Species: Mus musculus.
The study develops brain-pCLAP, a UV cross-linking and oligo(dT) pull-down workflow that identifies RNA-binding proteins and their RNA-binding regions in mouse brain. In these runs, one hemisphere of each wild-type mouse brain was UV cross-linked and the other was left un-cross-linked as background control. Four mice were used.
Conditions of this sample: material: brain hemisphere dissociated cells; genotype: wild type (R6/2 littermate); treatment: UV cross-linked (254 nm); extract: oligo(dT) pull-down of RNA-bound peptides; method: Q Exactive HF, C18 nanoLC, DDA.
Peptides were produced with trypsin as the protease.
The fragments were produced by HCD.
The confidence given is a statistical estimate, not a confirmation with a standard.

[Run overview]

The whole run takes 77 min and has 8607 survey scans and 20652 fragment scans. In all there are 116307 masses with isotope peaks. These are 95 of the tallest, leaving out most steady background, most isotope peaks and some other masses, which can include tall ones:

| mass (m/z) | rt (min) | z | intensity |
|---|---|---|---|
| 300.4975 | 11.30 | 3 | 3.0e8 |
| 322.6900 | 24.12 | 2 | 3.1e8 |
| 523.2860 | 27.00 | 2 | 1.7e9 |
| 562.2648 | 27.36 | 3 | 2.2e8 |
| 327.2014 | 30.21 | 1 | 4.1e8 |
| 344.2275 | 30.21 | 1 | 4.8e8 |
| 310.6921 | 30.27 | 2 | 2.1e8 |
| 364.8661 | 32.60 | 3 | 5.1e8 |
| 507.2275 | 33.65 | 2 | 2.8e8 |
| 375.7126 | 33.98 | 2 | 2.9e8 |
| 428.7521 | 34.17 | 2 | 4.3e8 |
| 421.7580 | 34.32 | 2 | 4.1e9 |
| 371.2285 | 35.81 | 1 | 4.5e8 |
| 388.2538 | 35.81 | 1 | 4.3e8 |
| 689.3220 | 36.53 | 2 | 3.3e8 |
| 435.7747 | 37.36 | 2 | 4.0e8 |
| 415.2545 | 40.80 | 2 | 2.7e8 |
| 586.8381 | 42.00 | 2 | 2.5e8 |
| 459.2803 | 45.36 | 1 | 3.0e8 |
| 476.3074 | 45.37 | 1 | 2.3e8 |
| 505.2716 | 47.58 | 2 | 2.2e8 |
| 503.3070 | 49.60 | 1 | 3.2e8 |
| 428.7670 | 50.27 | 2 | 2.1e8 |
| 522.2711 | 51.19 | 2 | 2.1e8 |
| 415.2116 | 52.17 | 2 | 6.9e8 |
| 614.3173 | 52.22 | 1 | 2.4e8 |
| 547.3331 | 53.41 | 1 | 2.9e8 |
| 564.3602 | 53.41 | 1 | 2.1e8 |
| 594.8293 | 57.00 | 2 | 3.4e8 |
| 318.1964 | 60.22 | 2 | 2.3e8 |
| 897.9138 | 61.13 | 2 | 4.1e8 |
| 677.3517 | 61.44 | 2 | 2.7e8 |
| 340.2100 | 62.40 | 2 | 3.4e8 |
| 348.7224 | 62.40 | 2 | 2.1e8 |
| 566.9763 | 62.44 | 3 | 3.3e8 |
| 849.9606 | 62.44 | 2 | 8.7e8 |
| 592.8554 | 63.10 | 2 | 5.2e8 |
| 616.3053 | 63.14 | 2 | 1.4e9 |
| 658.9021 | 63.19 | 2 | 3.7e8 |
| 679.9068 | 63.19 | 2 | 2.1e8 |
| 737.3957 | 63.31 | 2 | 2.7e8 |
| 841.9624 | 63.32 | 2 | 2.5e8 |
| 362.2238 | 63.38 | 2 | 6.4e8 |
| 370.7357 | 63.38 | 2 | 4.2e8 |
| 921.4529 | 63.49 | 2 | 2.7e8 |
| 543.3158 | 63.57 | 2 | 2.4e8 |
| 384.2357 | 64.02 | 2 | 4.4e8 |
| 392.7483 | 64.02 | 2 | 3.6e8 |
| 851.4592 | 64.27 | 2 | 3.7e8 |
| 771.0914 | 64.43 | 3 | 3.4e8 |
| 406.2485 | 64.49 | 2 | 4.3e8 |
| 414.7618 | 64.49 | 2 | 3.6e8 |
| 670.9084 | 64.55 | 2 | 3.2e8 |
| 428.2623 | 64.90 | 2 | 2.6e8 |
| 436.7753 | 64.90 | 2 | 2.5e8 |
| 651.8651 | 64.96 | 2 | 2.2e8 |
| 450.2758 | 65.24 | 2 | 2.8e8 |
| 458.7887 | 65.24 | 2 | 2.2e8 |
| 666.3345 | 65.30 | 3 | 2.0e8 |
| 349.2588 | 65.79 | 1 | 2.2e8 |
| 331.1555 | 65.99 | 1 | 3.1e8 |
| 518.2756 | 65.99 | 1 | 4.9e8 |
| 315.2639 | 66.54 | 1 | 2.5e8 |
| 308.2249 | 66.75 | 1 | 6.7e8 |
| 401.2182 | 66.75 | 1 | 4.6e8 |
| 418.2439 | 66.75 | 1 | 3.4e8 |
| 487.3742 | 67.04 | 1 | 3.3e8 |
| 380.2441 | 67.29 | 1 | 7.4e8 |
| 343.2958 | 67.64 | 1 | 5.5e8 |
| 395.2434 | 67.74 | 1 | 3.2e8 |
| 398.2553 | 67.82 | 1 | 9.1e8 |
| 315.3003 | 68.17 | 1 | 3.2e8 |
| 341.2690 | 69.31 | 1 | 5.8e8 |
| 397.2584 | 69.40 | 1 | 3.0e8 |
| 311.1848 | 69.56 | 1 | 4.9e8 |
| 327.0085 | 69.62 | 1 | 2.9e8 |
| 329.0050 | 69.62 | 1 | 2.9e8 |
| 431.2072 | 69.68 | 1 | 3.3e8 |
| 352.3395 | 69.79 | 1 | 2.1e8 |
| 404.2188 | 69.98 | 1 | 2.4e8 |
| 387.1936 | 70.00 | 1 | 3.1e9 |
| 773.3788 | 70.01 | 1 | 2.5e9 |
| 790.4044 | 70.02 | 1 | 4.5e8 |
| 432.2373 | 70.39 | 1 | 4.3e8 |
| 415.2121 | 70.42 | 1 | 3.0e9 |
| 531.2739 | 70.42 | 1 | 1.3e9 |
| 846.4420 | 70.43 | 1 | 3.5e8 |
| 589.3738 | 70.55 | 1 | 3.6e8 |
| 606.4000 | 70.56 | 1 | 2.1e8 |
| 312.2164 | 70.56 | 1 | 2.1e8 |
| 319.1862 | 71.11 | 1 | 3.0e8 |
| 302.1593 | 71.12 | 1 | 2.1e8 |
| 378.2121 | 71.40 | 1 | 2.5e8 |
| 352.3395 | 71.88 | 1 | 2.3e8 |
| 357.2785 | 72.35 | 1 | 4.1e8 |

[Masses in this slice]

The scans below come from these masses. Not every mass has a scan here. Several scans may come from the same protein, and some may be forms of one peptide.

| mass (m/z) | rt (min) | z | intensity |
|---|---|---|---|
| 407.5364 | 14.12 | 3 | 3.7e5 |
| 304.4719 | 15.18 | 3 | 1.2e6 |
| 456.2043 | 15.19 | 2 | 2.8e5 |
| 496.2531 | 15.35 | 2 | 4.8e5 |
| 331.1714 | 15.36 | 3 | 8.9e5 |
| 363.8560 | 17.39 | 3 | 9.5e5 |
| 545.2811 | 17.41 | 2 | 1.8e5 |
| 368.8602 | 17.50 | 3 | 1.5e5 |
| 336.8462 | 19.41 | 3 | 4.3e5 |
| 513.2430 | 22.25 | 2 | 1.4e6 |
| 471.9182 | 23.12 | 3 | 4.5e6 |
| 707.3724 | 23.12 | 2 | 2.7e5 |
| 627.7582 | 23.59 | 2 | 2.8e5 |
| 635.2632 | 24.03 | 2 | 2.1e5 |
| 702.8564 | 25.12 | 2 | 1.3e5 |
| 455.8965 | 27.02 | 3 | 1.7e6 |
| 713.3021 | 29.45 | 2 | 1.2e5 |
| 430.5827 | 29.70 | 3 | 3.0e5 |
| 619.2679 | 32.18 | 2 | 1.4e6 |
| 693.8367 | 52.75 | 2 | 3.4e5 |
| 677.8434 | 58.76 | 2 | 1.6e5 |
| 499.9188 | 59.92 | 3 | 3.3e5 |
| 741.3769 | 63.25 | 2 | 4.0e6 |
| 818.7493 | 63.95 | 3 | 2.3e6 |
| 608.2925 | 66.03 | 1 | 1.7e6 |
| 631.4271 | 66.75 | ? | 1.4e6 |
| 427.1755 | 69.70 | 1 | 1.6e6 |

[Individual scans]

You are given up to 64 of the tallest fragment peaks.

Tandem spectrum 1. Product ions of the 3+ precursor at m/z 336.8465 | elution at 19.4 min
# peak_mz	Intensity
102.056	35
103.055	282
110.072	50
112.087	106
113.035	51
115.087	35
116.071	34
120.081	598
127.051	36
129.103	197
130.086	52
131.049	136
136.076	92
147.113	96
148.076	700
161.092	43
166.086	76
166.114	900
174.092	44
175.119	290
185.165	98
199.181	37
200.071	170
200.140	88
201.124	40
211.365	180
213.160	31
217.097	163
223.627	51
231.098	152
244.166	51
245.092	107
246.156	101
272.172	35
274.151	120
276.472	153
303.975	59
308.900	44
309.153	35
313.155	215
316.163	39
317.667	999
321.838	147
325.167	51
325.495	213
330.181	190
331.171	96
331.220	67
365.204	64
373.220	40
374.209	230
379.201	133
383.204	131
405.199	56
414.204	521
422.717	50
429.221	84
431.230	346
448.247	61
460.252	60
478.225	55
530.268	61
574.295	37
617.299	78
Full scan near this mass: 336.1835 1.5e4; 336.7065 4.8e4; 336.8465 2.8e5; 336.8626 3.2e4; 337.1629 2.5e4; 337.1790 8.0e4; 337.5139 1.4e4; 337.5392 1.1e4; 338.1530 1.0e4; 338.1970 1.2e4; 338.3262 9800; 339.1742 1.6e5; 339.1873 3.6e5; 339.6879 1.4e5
Putative peptide: FNISTDRR
Confidence: confident, 99%
Alternative assignments: none close
Interpreted peaks: 175.119 = y1, 331.220 = y2, 166.114 = y2^2, 223.627 = y3^2, 274.151 = y4^2, 317.667 = y5^2, 374.209 = y6^2, 431.230 = y7^2, 429.221 = y3-17, 530.268 = y4-17, 617.299 = y5-17, 309.153 = y5-17^2, 365.204 = y6-18^2, 422.717 = y7-17^2, 245.092 = b2-17, 331.171 = precursor-17^3, 201.124 = int. IS, 112.087 = imm(R-17), 120.081 = imm(F)

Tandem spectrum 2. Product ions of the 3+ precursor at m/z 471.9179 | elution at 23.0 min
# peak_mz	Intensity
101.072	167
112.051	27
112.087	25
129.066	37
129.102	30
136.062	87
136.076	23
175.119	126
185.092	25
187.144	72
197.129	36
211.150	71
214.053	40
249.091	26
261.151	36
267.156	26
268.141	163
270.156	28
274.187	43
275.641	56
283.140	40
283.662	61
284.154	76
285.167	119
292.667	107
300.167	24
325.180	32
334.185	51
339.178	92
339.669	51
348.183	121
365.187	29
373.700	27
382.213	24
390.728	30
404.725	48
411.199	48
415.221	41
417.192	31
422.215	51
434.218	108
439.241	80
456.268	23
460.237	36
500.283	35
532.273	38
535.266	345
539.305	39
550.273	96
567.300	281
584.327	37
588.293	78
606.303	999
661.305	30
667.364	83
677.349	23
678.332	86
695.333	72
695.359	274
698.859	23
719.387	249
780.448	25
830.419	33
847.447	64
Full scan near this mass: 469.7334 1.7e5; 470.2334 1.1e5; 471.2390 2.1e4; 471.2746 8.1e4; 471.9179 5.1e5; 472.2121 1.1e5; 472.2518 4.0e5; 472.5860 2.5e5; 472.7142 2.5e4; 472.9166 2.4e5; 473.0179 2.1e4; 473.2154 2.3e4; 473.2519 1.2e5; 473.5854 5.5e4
Putative peptide: QRPGQQIATC(cam)VR
Confidence: confident, 99%
Alternative assignments: none close
Interpreted peaks: 175.119 = y1, 274.187 = y2, 434.218 = y3, 535.266 = y4, 606.303 = y5, 719.387 = y6, 847.447 = y7, 285.167 = b2, 439.241 = b4, 567.300 = b5, 284.154 = b5^2, 695.359 = b6, 348.183 = b6^2, 404.725 = b7^2, 417.192 = y3-17, 588.293 = y5-18, 830.419 = y7-17, 415.221 = y7-18^2, 267.156 = b2-18, 422.215 = b4-17, 550.273 = b5-17, 275.641 = b5-17^2, 677.349 = b6-18, 678.332 = b6-17, 339.178 = b6-18^2, 339.669 = b6-17^2, 101.072 = a1, 539.305 = a5, 667.364 = a6, 283.140 = int. PGQ, 411.199 = int. PGQQ, 112.087 = imm(R-17)

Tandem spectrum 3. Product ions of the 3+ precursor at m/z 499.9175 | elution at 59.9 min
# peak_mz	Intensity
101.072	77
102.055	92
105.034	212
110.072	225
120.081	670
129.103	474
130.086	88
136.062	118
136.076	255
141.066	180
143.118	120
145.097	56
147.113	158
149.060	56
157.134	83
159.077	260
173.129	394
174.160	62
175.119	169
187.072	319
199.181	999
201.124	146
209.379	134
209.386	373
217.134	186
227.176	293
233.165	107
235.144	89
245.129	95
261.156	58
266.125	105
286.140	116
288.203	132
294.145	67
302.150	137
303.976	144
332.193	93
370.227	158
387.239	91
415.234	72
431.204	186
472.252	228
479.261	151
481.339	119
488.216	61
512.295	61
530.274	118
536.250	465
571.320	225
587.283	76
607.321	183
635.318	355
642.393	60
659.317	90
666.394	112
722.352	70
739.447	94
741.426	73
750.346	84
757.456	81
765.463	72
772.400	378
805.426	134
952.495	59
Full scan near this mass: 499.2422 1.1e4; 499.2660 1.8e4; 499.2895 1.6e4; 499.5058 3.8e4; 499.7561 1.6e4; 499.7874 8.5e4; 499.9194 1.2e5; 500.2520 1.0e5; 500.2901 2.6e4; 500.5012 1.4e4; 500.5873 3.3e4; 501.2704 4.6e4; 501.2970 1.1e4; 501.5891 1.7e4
Putative peptide: GEVYPFGIVGM(ox)ANK
Confidence: confident, 99%
Alternative assignments: none close
Interpreted peaks: 147.113 = y1, 261.156 = y2, 332.193 = y3, 536.250 = y5, 635.318 = y6, 805.426 = y8, 952.495 = y9, 187.072 = b2, 286.140 = b3, 750.346 = b7, 129.103 = y1-18, 130.086 = y1-17, 415.234 = y4-64, 472.252 = y5-64, 571.320 = y6-64, 741.426 = y8-64, 159.077 = a2, 722.352 = a7, 302.150 = int. PFG, 102.055 = imm(E), 120.081 = imm(F), 136.076 = imm(Y)

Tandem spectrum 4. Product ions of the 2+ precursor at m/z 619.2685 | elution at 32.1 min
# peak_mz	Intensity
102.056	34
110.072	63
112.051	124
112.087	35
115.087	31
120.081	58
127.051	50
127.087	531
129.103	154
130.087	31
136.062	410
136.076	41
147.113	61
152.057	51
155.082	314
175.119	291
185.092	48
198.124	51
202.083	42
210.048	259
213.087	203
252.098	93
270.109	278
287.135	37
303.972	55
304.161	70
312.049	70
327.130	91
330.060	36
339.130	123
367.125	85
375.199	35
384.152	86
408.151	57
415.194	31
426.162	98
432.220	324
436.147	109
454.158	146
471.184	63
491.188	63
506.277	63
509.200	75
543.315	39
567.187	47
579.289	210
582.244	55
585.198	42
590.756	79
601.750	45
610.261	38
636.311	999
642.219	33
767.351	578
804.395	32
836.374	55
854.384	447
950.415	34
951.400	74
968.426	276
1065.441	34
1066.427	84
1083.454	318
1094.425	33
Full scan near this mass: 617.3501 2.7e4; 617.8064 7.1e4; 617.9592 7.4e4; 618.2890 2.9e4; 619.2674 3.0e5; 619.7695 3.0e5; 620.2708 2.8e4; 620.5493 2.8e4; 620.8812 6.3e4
Putative peptide: GPDNSMGFGAER
Confidence: confident, 99%
Alternative assignments: none close
Interpreted peaks: 175.119 = y1, 304.161 = y2, 375.199 = y3, 432.220 = y4, 579.289 = y5, 636.311 = y6, 767.351 = y7, 854.384 = y8, 968.426 = y9, 1083.454 = y10, 590.756 = y11^2, 155.082 = b2, 270.109 = b3, 384.152 = b4, 471.184 = b5, 287.135 = y2-17, 415.194 = y4-17, 836.374 = y8-18, 950.415 = y9-18, 951.400 = y9-17, 1065.441 = y10-18, 1066.427 = y10-17, 582.244 = y11-17^2, 252.098 = b3-18, 367.125 = b4-17, 454.158 = b5-17, 585.198 = b6-17, 642.219 = b7-17, 127.087 = a2, 610.261 = precursor-18^2, 185.092 = int. PD-28, 202.083 = int. NS, 213.087 = int. PD, 327.130 = int. PDN, 102.056 = imm(E), 112.087 = imm(R-17), 120.081 = imm(F)

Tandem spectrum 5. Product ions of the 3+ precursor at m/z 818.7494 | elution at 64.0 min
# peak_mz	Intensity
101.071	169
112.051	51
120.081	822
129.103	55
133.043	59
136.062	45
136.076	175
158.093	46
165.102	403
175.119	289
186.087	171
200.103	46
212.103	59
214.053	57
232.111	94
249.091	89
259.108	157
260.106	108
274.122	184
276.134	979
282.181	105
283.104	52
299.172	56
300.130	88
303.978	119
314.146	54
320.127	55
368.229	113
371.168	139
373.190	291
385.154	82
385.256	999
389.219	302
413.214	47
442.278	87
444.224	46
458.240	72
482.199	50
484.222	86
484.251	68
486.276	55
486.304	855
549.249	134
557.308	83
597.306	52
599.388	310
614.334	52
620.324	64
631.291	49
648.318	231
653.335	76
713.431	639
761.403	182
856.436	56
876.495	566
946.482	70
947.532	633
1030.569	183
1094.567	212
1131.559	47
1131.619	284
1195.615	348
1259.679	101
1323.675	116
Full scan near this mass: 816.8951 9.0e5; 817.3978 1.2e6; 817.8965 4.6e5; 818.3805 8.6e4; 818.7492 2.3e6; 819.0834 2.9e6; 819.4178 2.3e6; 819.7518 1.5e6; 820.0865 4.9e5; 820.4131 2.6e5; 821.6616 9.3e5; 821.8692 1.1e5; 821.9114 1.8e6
Putative peptide: FQLC(cam)VLGQNAQTM(ox)AYNITPLR
Confidence: confident, 99%
Alternative assignments: none close
Interpreted peaks: 175.119 = y1, 385.256 = y3, 486.304 = y4, 599.388 = y5, 713.431 = y6, 876.495 = y7, 947.532 = y8, 1094.567 = y9, 1195.615 = y10, 1323.675 = y11, 276.134 = b2, 389.219 = b3, 549.249 = b4, 648.318 = b5, 761.403 = b6, 946.482 = b8, 1131.559 = b10, 158.093 = y1-17, 368.229 = y3-17, 1030.569 = y9-64, 1131.619 = y10-64, 1259.679 = y11-64, 653.335 = y11-18^2, 259.108 = b2-17, 631.291 = b5-17, 620.324 = a5, 186.087 = int. GQ, 200.103 = int. AQ, 232.111 = int. C(cam)V-28, 249.091 = int. TM(ox), 260.106 = int. C(cam)V, 274.122 = int. LC(cam), 299.172 = int. LGQ, 300.130 = int. GQN, 314.146 = int. QNA, 320.127 = int. TM(ox)A, 371.168 = int. GQNA, 373.190 = int. LC(cam)V, 413.214 = int. LGQN, 486.276 = int. LC(cam)VL, 101.071 = imm(Q), 120.081 = imm(F), 133.043 = imm(C(cam)), 136.076 = imm(Y)

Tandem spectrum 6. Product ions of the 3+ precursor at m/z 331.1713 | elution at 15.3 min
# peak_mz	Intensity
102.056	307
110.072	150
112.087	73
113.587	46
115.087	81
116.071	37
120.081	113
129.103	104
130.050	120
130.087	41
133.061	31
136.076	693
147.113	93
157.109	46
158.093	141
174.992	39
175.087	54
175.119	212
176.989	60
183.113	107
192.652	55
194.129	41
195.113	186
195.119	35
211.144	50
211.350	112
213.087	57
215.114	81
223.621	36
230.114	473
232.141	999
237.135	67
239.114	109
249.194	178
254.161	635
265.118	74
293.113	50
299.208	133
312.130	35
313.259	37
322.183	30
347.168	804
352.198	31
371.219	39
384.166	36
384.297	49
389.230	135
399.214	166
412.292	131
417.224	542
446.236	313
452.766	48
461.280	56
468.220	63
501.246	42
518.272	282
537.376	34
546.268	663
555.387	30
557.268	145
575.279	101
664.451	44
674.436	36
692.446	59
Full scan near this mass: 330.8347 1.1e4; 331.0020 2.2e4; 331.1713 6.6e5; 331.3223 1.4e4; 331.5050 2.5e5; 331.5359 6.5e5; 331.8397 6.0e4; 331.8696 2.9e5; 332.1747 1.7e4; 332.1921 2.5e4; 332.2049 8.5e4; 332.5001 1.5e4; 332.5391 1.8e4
Putative peptide: RPYEVDGR
Confidence: confident, 99%
Alternative assignments: none close
Interpreted peaks: 175.119 = y1, 232.141 = y2, 347.168 = y3, 446.236 = y4, 223.621 = y4^2, 575.279 = y5, 254.161 = b2, 417.224 = b3, 546.268 = b4, 157.109 = y1-18, 158.093 = y1-17, 215.114 = y2-17, 557.268 = y5-18, 237.135 = b2-17, 399.214 = b3-18, 389.230 = a3, 518.272 = a4, 265.118 = int. YE-28, 293.113 = int. YE, 102.056 = imm(E), 112.087 = imm(R-17), 136.076 = imm(Y)

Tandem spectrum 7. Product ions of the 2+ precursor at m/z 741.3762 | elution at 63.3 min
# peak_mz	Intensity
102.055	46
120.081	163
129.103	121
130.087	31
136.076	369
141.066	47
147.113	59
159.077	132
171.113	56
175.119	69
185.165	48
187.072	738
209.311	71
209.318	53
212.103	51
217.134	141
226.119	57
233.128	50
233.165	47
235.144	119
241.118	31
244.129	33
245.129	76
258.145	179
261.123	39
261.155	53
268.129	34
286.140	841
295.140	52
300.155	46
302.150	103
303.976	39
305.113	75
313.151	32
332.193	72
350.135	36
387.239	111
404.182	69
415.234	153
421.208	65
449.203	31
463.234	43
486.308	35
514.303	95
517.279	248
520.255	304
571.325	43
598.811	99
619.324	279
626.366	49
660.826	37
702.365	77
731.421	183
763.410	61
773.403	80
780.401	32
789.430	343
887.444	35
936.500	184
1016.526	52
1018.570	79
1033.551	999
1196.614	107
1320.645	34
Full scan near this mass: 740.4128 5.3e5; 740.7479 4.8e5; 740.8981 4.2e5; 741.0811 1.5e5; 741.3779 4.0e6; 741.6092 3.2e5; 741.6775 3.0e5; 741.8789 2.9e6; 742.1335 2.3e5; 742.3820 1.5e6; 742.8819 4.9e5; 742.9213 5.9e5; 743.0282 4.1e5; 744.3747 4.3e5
Compared with scan 3, this peptide measures about 15.99 Da lighter. Recurring here: that scan's b2, b3, y1, y2 and y3. Shifted by that mass: scan 3's y5 to 520.255, y6 to 619.324, y8 to 789.430, y9 to 936.500.
Putative peptide: GEVYPFGIVGMANK
Confidence: confident, 99%
Alternative assignments: none close
Interpreted peaks: 147.113 = y1, 261.155 = y2, 332.193 = y3, 463.234 = y4, 520.255 = y5, 619.324 = y6, 789.430 = y8, 936.500 = y9, 1033.551 = y10, 517.279 = y10^2, 1196.614 = y11, 598.811 = y11^2, 187.072 = b2, 286.140 = b3, 449.203 = b4, 129.103 = y1-18, 130.087 = y1-17, 244.129 = y2-17, 1016.526 = y10-17, 268.129 = b3-18, 159.077 = a2, 258.145 = a3, 421.208 = a4, 171.113 = int. GI, 217.134 = int. PF-28, 233.128 = int. YP-28, 245.129 = int. PF, 261.123 = int. YP, 302.150 = int. PFG, 415.234 = int. PFGI, 514.303 = int. PFGIV, 571.325 = int. PFGIVG, 102.055 = imm(E), 120.081 = imm(F), 136.076 = imm(Y)

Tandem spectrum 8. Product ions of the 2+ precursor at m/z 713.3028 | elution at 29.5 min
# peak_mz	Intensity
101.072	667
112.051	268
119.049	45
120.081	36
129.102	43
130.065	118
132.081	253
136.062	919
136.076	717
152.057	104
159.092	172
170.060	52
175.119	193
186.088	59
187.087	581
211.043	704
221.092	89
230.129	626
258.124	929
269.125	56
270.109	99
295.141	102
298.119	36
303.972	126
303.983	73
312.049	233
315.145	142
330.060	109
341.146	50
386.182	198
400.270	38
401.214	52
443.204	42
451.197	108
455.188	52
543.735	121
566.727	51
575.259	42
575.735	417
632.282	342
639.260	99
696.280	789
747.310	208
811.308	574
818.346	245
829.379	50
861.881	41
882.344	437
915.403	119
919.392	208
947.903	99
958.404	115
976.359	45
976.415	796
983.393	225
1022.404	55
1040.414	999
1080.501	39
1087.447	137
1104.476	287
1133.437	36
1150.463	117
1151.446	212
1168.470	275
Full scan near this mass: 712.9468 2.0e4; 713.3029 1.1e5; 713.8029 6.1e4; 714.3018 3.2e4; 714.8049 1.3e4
Putative peptide: AWQGTADGGMM(ox)ER
Confidence: fairly confident, 95%
Alternative assignments: none close
Interpreted peaks: 175.119 = y1, 451.197 = y3, 639.260 = y5, 696.280 = y6, 811.308 = y7, 882.344 = y8, 983.393 = y9, 1040.414 = y10, 1168.470 = y11, 258.124 = b2, 386.182 = b3, 443.204 = b4, 575.259 = y5-64, 632.282 = y6-64, 747.310 = y7-64, 818.346 = y8-64, 919.392 = y9-64, 976.415 = y10-64, 1022.404 = y10-18, 1104.476 = y11-64, 1150.463 = y11-18, 1151.446 = y11-17, 575.735 = y11-18^2, 230.129 = a2, 186.088 = int. QG, 315.145 = int. WQ, 101.072 = imm(Q), 159.092 = imm(W)

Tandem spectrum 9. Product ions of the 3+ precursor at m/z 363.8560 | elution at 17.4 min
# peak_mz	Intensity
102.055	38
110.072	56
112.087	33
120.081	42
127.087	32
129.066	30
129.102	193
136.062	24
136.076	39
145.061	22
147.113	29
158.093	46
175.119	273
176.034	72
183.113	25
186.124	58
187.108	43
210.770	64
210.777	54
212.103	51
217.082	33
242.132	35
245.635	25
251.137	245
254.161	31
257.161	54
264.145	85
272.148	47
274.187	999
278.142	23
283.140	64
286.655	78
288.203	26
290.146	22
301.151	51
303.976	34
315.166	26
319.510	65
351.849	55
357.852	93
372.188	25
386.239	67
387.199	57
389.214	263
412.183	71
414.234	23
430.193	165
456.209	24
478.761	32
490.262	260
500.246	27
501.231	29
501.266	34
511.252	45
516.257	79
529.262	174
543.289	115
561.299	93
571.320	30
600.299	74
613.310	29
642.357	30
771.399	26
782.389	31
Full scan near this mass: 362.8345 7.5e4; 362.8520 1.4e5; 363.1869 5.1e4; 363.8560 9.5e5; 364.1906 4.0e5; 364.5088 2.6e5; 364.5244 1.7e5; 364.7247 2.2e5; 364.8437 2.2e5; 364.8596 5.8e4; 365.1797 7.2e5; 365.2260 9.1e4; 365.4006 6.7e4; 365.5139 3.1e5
Putative peptide: N(deam)GKEVATDVR
Confidence: confident, 99%
Alternative assignments: none close
Interpreted peaks: 175.119 = y1, 274.187 = y2, 389.214 = y3, 490.262 = y4, 245.635 = y4^2, 561.299 = y5, 301.151 = b3, 430.193 = b4, 529.262 = b5, 600.299 = b6, 158.093 = y1-17, 257.161 = y2-17, 372.188 = y3-17, 543.289 = y5-18, 272.148 = y5-18^2, 642.357 = y6-18, 771.399 = y7-18, 478.761 = y9-18^2, 283.140 = b3-18, 412.183 = b4-18, 511.252 = b5-18, 145.061 = a2, 501.266 = a5, 357.852 = precursor-18^3, 186.124 = int. GK, 217.082 = int. TD, 315.166 = int. GKE, 414.234 = int. GKEV, 102.055 = imm(E), 112.087 = imm(R-17)

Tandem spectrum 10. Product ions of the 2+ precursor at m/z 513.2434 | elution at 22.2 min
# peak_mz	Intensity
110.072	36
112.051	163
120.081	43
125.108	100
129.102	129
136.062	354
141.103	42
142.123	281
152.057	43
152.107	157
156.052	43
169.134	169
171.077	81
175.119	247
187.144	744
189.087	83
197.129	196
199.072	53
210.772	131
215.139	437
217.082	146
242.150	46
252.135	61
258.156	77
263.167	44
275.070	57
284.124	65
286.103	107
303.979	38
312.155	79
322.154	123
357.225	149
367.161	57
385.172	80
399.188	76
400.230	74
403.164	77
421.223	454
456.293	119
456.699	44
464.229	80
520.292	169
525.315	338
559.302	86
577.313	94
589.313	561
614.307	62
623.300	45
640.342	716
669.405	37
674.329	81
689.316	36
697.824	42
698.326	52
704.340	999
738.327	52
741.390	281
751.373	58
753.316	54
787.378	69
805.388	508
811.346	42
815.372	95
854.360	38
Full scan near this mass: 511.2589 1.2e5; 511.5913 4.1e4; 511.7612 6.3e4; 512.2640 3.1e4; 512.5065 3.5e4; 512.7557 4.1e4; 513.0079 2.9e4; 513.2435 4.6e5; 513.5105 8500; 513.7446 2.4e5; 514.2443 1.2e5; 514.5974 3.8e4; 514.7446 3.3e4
Putative peptide: EM(diox)GVIAAM(ox)R
Confidence: doubtful, 30%
Alternative assignments: none close
Interpreted peaks: 175.119 = y1, 322.154 = y2, 464.229 = y4, 577.313 = y5, 258.156 = y2-64, 400.230 = y4-64, 669.405 = y7-64, 275.070 = b2-18

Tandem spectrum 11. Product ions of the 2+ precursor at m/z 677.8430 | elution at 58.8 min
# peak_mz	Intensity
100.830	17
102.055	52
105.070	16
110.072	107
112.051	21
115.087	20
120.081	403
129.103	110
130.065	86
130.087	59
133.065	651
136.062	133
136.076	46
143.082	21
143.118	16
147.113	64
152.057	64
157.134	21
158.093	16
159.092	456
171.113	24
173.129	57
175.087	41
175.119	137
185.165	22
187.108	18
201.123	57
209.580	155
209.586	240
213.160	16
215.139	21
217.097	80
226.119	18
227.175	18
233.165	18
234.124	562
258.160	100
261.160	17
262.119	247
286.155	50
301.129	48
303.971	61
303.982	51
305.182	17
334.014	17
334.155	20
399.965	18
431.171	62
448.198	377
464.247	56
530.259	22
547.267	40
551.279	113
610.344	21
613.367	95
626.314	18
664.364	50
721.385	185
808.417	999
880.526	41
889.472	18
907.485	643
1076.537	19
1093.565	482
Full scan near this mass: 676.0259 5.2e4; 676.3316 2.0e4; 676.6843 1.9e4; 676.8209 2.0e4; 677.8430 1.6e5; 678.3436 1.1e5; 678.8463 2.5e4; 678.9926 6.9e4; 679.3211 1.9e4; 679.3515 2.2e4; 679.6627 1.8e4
Putative peptide: NFWVSGLSSTTR
Confidence: confident, 99%
Alternative assignments: none close
Interpreted peaks: 175.119 = y1, 464.247 = y4, 551.279 = y5, 664.364 = y6, 721.385 = y7, 808.417 = y8, 907.485 = y9, 1093.565 = y10, 262.119 = b2, 448.198 = b3, 547.267 = b4, 158.093 = y1-17, 889.472 = y9-18, 1076.537 = y10-17, 431.171 = b3-17, 234.124 = a2, 143.118 = int. GL-28, 171.113 = int. GL, 173.129 = int. LS-28, 187.108 = int. VS, 201.123 = int. LS, 258.160 = int. WV-28, 286.155 = int. WV, 334.155 = int. FW, 120.081 = imm(F), 159.092 = imm(W)

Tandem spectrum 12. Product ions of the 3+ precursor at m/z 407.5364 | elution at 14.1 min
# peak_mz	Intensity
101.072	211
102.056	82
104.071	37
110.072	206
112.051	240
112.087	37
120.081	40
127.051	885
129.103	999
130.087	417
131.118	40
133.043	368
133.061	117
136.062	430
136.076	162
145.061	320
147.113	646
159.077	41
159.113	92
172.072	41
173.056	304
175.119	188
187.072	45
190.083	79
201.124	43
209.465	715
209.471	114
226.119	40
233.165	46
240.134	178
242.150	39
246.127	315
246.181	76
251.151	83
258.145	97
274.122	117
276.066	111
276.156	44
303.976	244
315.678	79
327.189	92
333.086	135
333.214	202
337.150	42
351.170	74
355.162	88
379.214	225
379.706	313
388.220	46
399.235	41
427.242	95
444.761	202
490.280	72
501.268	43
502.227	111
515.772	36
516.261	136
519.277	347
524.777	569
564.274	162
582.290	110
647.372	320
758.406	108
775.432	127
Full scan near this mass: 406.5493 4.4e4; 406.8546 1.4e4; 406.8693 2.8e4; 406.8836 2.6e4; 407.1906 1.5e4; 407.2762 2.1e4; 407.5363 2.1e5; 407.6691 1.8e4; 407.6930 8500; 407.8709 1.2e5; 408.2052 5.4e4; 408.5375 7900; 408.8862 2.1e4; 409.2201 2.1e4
Putative peptide: GDC(cam)LQKGESVK
Confidence: confident, 99%
Alternative assignments: none close
Interpreted peaks: 147.113 = y1, 246.181 = y2, 333.214 = y3, 519.277 = y5, 647.372 = y6, 775.432 = y7, 388.220 = y7^2, 444.761 = y8^2, 524.777 = y9^2, 582.290 = y10^2, 173.056 = b2, 333.086 = b3, 129.103 = y1-18, 130.087 = y1-17, 501.268 = y5-18, 315.678 = y6-17^2, 758.406 = y7-17, 379.214 = y7-18^2, 379.706 = y7-17^2, 515.772 = y9-18^2, 516.261 = y9-17^2, 145.061 = a2, 101.072 = imm(Q), 102.056 = imm(E), 133.043 = imm(C(cam))

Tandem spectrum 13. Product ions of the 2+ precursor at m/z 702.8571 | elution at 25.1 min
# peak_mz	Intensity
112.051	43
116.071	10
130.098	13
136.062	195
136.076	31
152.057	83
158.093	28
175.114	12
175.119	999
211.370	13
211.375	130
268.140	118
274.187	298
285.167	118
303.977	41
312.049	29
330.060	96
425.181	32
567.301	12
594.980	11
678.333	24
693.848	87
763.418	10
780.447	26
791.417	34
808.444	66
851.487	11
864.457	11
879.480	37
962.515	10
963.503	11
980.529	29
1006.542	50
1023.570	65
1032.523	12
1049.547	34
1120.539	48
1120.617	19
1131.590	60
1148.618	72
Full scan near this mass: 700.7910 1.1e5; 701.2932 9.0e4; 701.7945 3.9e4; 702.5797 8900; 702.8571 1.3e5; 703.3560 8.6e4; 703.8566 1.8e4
Relative to scan 2, the neutral mass is about 9.03 Da lighter. Shared peaks include scan 2's b2, b5, y1 and y2. Moved by the same mass: scan 2's y3 to 425.181.
Putative peptide: QRPGQQIATC(triox)VR
Confidence: fairly confident, 90%
Alternative assignments: none close
Interpreted peaks: 175.119 = y1, 274.187 = y2, 425.181 = y3, 1120.539 = y10, 285.167 = b2, 567.301 = b5, 808.444 = b7, 879.480 = b8, 980.529 = b9, 158.093 = y1-17, 268.140 = b2-17, 678.333 = b6-17, 791.417 = b7-17, 962.515 = b9-18, 963.503 = b9-17, 780.447 = a7, 851.487 = a8, 693.848 = precursor-18^2

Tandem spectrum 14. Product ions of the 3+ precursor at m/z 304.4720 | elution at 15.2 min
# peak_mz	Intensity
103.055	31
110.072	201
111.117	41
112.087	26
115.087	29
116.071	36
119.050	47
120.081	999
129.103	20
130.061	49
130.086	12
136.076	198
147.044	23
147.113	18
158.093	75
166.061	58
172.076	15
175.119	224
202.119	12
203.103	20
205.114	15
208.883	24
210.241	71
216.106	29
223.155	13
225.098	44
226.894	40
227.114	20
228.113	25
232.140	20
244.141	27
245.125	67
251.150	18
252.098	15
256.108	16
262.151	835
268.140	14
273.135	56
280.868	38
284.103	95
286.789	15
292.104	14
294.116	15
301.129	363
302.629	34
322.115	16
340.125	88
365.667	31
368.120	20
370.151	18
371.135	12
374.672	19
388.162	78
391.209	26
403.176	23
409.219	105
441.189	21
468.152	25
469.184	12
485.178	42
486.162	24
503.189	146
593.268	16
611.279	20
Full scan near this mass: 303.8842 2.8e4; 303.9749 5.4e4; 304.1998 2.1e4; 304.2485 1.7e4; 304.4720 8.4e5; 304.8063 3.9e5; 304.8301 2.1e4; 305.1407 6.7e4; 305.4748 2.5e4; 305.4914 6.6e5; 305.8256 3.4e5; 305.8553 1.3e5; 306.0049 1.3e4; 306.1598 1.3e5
Putative peptide: YHSDFSR
Confidence: confident, 99%
Alternative assignments: none close
Interpreted peaks: 175.119 = y1, 262.151 = y2, 409.219 = y3, 205.114 = y3^2, 611.279 = y5, 374.672 = y6^2, 301.129 = b2, 388.162 = b3, 503.189 = b4, 252.098 = b4^2, 158.093 = y1-17, 244.141 = y2-18, 245.125 = y2-17, 391.209 = y3-18, 593.268 = y5-18, 365.667 = y6-18^2, 370.151 = b3-18, 485.178 = b4-18, 273.135 = a2, 225.098 = int. HS, 322.115 = int. HSD-18, 340.125 = int. HSD, 110.072 = imm(H), 112.087 = imm(R-17), 120.081 = imm(F), 136.076 = imm(Y)

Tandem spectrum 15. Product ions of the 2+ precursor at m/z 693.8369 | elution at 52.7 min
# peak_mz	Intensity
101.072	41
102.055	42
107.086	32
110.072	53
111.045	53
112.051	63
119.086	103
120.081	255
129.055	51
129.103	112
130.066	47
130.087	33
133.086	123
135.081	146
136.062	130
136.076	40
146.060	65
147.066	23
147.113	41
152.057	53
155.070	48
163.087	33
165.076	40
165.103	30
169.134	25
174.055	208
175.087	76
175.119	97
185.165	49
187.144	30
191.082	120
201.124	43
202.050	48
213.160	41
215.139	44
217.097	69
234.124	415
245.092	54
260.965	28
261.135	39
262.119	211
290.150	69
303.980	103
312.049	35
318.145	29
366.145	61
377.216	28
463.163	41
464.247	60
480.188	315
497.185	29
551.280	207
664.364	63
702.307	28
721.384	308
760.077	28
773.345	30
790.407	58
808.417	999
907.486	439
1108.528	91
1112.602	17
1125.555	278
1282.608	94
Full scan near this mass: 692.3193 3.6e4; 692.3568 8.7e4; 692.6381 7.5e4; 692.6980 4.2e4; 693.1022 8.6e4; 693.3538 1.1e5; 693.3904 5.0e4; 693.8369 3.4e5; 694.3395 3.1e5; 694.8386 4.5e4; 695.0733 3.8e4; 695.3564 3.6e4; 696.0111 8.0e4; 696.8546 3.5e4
Against scan 11, this peptide measures about 31.99 Da heavier. Shared peaks include that scan's b2, y1, y4, y5, y6, y7, y8 and y9. Shifted by that mass: scan 11's b3 to 480.188, y10 to 1125.555.
Putative peptide: NFW(diox)VSGLSSTTR
Confidence: fairly confident, 90%
Alternative assignments: none close
Interpreted peaks: 175.119 = y1, 377.216 = y3, 464.247 = y4, 551.280 = y5, 664.364 = y6, 721.384 = y7, 808.417 = y8, 907.486 = y9, 1125.555 = y10, 262.119 = b2, 480.188 = b3, 790.407 = y8-18, 1108.528 = y10-17, 245.092 = b2-17, 463.163 = b3-17, 234.124 = a2, 201.124 = int. LS, 290.150 = int. W(diox)V-28, 318.145 = int. W(diox)V, 366.145 = int. FW(diox), 120.081 = imm(F)

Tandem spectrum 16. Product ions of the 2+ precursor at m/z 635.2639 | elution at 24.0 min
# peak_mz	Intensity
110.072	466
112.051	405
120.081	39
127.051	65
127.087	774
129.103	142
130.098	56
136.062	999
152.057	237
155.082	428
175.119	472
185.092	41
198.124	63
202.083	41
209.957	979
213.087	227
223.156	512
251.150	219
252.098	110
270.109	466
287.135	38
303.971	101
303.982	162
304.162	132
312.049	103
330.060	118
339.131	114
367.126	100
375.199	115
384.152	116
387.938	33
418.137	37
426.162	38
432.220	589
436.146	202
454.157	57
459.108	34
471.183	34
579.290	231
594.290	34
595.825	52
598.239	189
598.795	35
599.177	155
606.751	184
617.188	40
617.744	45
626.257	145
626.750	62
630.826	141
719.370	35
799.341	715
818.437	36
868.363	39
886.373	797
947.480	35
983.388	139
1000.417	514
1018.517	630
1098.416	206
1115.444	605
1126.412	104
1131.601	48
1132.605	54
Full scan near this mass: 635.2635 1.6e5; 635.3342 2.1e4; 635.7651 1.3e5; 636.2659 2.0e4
Compared with scan 4, this peptide measures about 31.99 Da heavier. Recurring here: scan 4's b3, b4, b5, y1, y2, y3, y4 and y5. Moved by the same mass, divided by the ion's charge: that scan's y7 to 799.341, y8 to 886.373, y9 to 1000.417, y10 to 1115.444, y11^2 to 606.751.
Putative peptide: GPDNSM(diox)GFGAER
Confidence: fairly confident, 90%
Alternative assignments: none close
Interpreted peaks: 175.119 = y1, 304.162 = y2, 375.199 = y3, 432.220 = y4, 579.290 = y5, 799.341 = y7, 886.373 = y8, 1000.417 = y9, 1115.444 = y10, 606.751 = y11^2, 155.082 = b2, 270.109 = b3, 384.152 = b4, 471.183 = b5, 287.135 = y2-17, 868.363 = y8-18, 983.388 = y9-17, 1098.416 = y10-17, 598.239 = y11-17^2, 252.098 = b3-18, 367.126 = b4-17, 454.157 = b5-17, 617.188 = b6-17, 127.087 = a2, 626.257 = precursor-18^2, 626.750 = precursor-17^2, 185.092 = int. PD-28, 202.083 = int. NS, 213.087 = int. PD, 120.081 = imm(F)

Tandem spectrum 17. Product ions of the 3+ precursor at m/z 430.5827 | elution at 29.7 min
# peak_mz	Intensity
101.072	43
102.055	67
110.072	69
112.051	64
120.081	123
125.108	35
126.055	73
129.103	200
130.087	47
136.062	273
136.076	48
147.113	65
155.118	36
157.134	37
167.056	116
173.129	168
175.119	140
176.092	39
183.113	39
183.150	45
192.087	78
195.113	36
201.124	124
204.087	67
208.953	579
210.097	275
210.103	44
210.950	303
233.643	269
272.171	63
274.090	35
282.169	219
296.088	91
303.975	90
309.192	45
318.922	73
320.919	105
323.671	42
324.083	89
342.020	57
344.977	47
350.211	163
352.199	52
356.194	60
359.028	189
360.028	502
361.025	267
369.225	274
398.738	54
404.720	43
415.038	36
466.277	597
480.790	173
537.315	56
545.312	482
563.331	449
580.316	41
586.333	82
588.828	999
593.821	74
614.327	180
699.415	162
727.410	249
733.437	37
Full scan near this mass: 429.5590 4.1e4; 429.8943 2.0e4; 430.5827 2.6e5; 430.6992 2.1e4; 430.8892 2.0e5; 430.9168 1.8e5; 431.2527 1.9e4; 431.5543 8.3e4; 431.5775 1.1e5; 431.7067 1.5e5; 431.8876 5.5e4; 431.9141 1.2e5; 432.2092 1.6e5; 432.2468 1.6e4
Putative peptide: LSEGR(me)GLPPPPR
Confidence: fairly confident, 85%
Alternative assignments: none close
Interpreted peaks: 175.119 = y1, 272.171 = y2, 369.225 = y3, 466.277 = y4, 233.643 = y4^2, 563.331 = y5, 282.169 = y5^2, 733.437 = y7, 480.790 = y9^2, 545.312 = y10^2, 588.828 = y11^2, 201.124 = b2, 614.327 = b6, 727.410 = b7, 352.199 = y3-17, 580.316 = y11-17^2, 183.113 = b2-18, 173.129 = a2, 586.333 = a6, 699.415 = a7, 195.113 = int. PP, 102.055 = imm(E)

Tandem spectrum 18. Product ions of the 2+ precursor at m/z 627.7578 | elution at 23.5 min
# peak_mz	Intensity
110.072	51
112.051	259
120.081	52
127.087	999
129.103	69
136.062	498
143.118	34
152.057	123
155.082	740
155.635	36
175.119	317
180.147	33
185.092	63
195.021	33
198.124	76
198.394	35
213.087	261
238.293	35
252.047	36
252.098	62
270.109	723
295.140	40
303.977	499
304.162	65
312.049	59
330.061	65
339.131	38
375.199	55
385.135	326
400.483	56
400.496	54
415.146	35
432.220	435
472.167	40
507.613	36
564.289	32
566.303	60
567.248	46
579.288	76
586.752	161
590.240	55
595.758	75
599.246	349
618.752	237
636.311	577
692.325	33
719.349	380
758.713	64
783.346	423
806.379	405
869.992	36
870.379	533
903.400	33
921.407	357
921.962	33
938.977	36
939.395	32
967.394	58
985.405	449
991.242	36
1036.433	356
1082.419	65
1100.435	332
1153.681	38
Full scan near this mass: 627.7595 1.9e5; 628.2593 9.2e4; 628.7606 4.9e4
Compared with scan 4, the neutral mass is about 16.98 Da heavier. The peaks in common include that scan's b2, b3, y1, y2, y3, y4, y5 and y6. Moved by the same mass, divided by the ion's charge: that scan's y9 to 985.405, y10 to 1100.435, y11^2 to 599.246.
Putative peptide: GPDN(deam)SM(ox)GFGAER
Confidence: confident, 99%
Alternative assignments: none close
Interpreted peaks: 175.119 = y1, 304.162 = y2, 375.199 = y3, 432.220 = y4, 579.288 = y5, 636.311 = y6, 783.346 = y7, 870.379 = y8, 985.405 = y9, 1100.435 = y10, 599.246 = y11^2, 155.082 = b2, 270.109 = b3, 385.135 = b4, 472.167 = b5, 719.349 = y7-64, 806.379 = y8-64, 921.407 = y9-64, 967.394 = y9-18, 1036.433 = y10-64, 1082.419 = y10-18, 567.248 = y11-64^2, 590.240 = y11-18^2, 252.098 = b3-18, 127.087 = a2, 595.758 = precursor-64^2, 618.752 = precursor-18^2, 185.092 = int. PD-28, 213.087 = int. PD, 415.146 = int. PDN(deam)S, 120.081 = imm(F)

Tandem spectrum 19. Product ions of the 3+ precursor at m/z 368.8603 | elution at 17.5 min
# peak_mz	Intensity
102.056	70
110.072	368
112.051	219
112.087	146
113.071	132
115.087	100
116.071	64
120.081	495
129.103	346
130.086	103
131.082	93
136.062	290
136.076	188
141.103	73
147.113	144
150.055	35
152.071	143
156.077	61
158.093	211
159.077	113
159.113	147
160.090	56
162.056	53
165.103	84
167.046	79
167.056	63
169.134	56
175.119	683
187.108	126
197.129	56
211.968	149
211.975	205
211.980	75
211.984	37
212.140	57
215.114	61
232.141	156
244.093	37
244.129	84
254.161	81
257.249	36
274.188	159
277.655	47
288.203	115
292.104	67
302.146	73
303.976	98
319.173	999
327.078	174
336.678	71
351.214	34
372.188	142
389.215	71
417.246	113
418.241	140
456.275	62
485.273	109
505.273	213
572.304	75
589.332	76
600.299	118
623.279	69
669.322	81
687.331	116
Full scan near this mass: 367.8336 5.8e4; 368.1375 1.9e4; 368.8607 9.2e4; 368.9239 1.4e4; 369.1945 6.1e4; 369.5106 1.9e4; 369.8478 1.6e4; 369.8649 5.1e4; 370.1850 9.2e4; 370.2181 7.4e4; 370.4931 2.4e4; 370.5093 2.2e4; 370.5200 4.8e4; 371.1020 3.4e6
Putative peptide: KDQLDSVSGR
Confidence: confident, 99%
Alternative assignments: none close
Interpreted peaks: 175.119 = y1, 232.141 = y2, 319.173 = y3, 160.090 = y3^2, 418.241 = y4, 505.273 = y5, 244.129 = b2, 372.188 = b3, 485.273 = b4, 600.299 = b5, 687.331 = b6, 158.093 = y1-17, 215.114 = y2-17, 302.146 = y3-17, 669.322 = b6-18, 572.304 = a5, 112.087 = imm(R-17)

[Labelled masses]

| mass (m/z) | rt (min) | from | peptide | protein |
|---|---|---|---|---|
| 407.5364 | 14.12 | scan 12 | GDC(cam)LQKGESVK | Csde1 |
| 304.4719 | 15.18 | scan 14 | YHSDFSR | Safb |
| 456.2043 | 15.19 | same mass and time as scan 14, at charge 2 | YHSDFSR | Safb |
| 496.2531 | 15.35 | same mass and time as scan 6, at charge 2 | RPYEVDGR | Safb |
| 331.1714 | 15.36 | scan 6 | RPYEVDGR | Safb |
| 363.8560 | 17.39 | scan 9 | N(deam)GKEVATDVR | Csde1 |
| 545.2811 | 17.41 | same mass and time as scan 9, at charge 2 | N(deam)GKEVATDVR | Csde1 |
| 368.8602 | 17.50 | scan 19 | KDQLDSVSGR | Dmxl2 |
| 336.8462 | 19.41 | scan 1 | FNISTDRR | Csde1 |
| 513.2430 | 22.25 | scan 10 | EM(diox)GVIAAM(ox)R (only a guess) | Csde1, if the peptide is right |
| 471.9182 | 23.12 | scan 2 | QRPGQQIATC(cam)VR | Csde1 |
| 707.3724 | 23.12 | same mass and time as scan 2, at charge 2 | QRPGQQIATC(cam)VR | Csde1 |
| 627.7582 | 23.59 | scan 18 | GPDN(deam)SM(ox)GFGAER | Csde1 |
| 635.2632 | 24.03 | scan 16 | GPDNSM(diox)GFGAER | Csde1 |
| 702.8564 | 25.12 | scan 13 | QRPGQQIATC(triox)VR | Csde1 |
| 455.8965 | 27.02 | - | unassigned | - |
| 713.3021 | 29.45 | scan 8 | AWQGTADGGMM(ox)ER | Safb |
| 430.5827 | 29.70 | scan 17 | LSEGR(me)GLPPPPR | Safb |
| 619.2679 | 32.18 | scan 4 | GPDNSMGFGAER | Csde1 |
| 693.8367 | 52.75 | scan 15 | NFW(diox)VSGLSSTTR | Safb |
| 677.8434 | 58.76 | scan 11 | NFWVSGLSSTTR | Safb |
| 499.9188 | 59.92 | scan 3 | GEVYPFGIVGM(ox)ANK | Csde1 |
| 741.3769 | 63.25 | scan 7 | GEVYPFGIVGMANK | Csde1 |
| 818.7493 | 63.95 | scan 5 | FQLC(cam)VLGQNAQTM(ox)AYNITPLR | Csde1 |
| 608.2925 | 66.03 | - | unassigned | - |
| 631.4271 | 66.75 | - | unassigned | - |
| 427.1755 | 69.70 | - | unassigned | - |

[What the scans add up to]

- Scans 1, 2, 3, 4, 5, 7, 9, 12, 13, 16 and 18: 7 peptides of Cold shock domain-containing protein E1 (Csde1, Q91W50). These scans cover residues 237-246, 318-325, 497-508, 629-674 and 778-789 of its 798 residues. Scan 10 may belong here too.
- Scans 6, 8, 11, 14, 15 and 17: 5 peptides of Scaffold attachment factor B1 (Safb, D3YXK2). These scans cover residues 429-440, 733-740, 758-764, 828-839 and 854-866 of its 937 residues.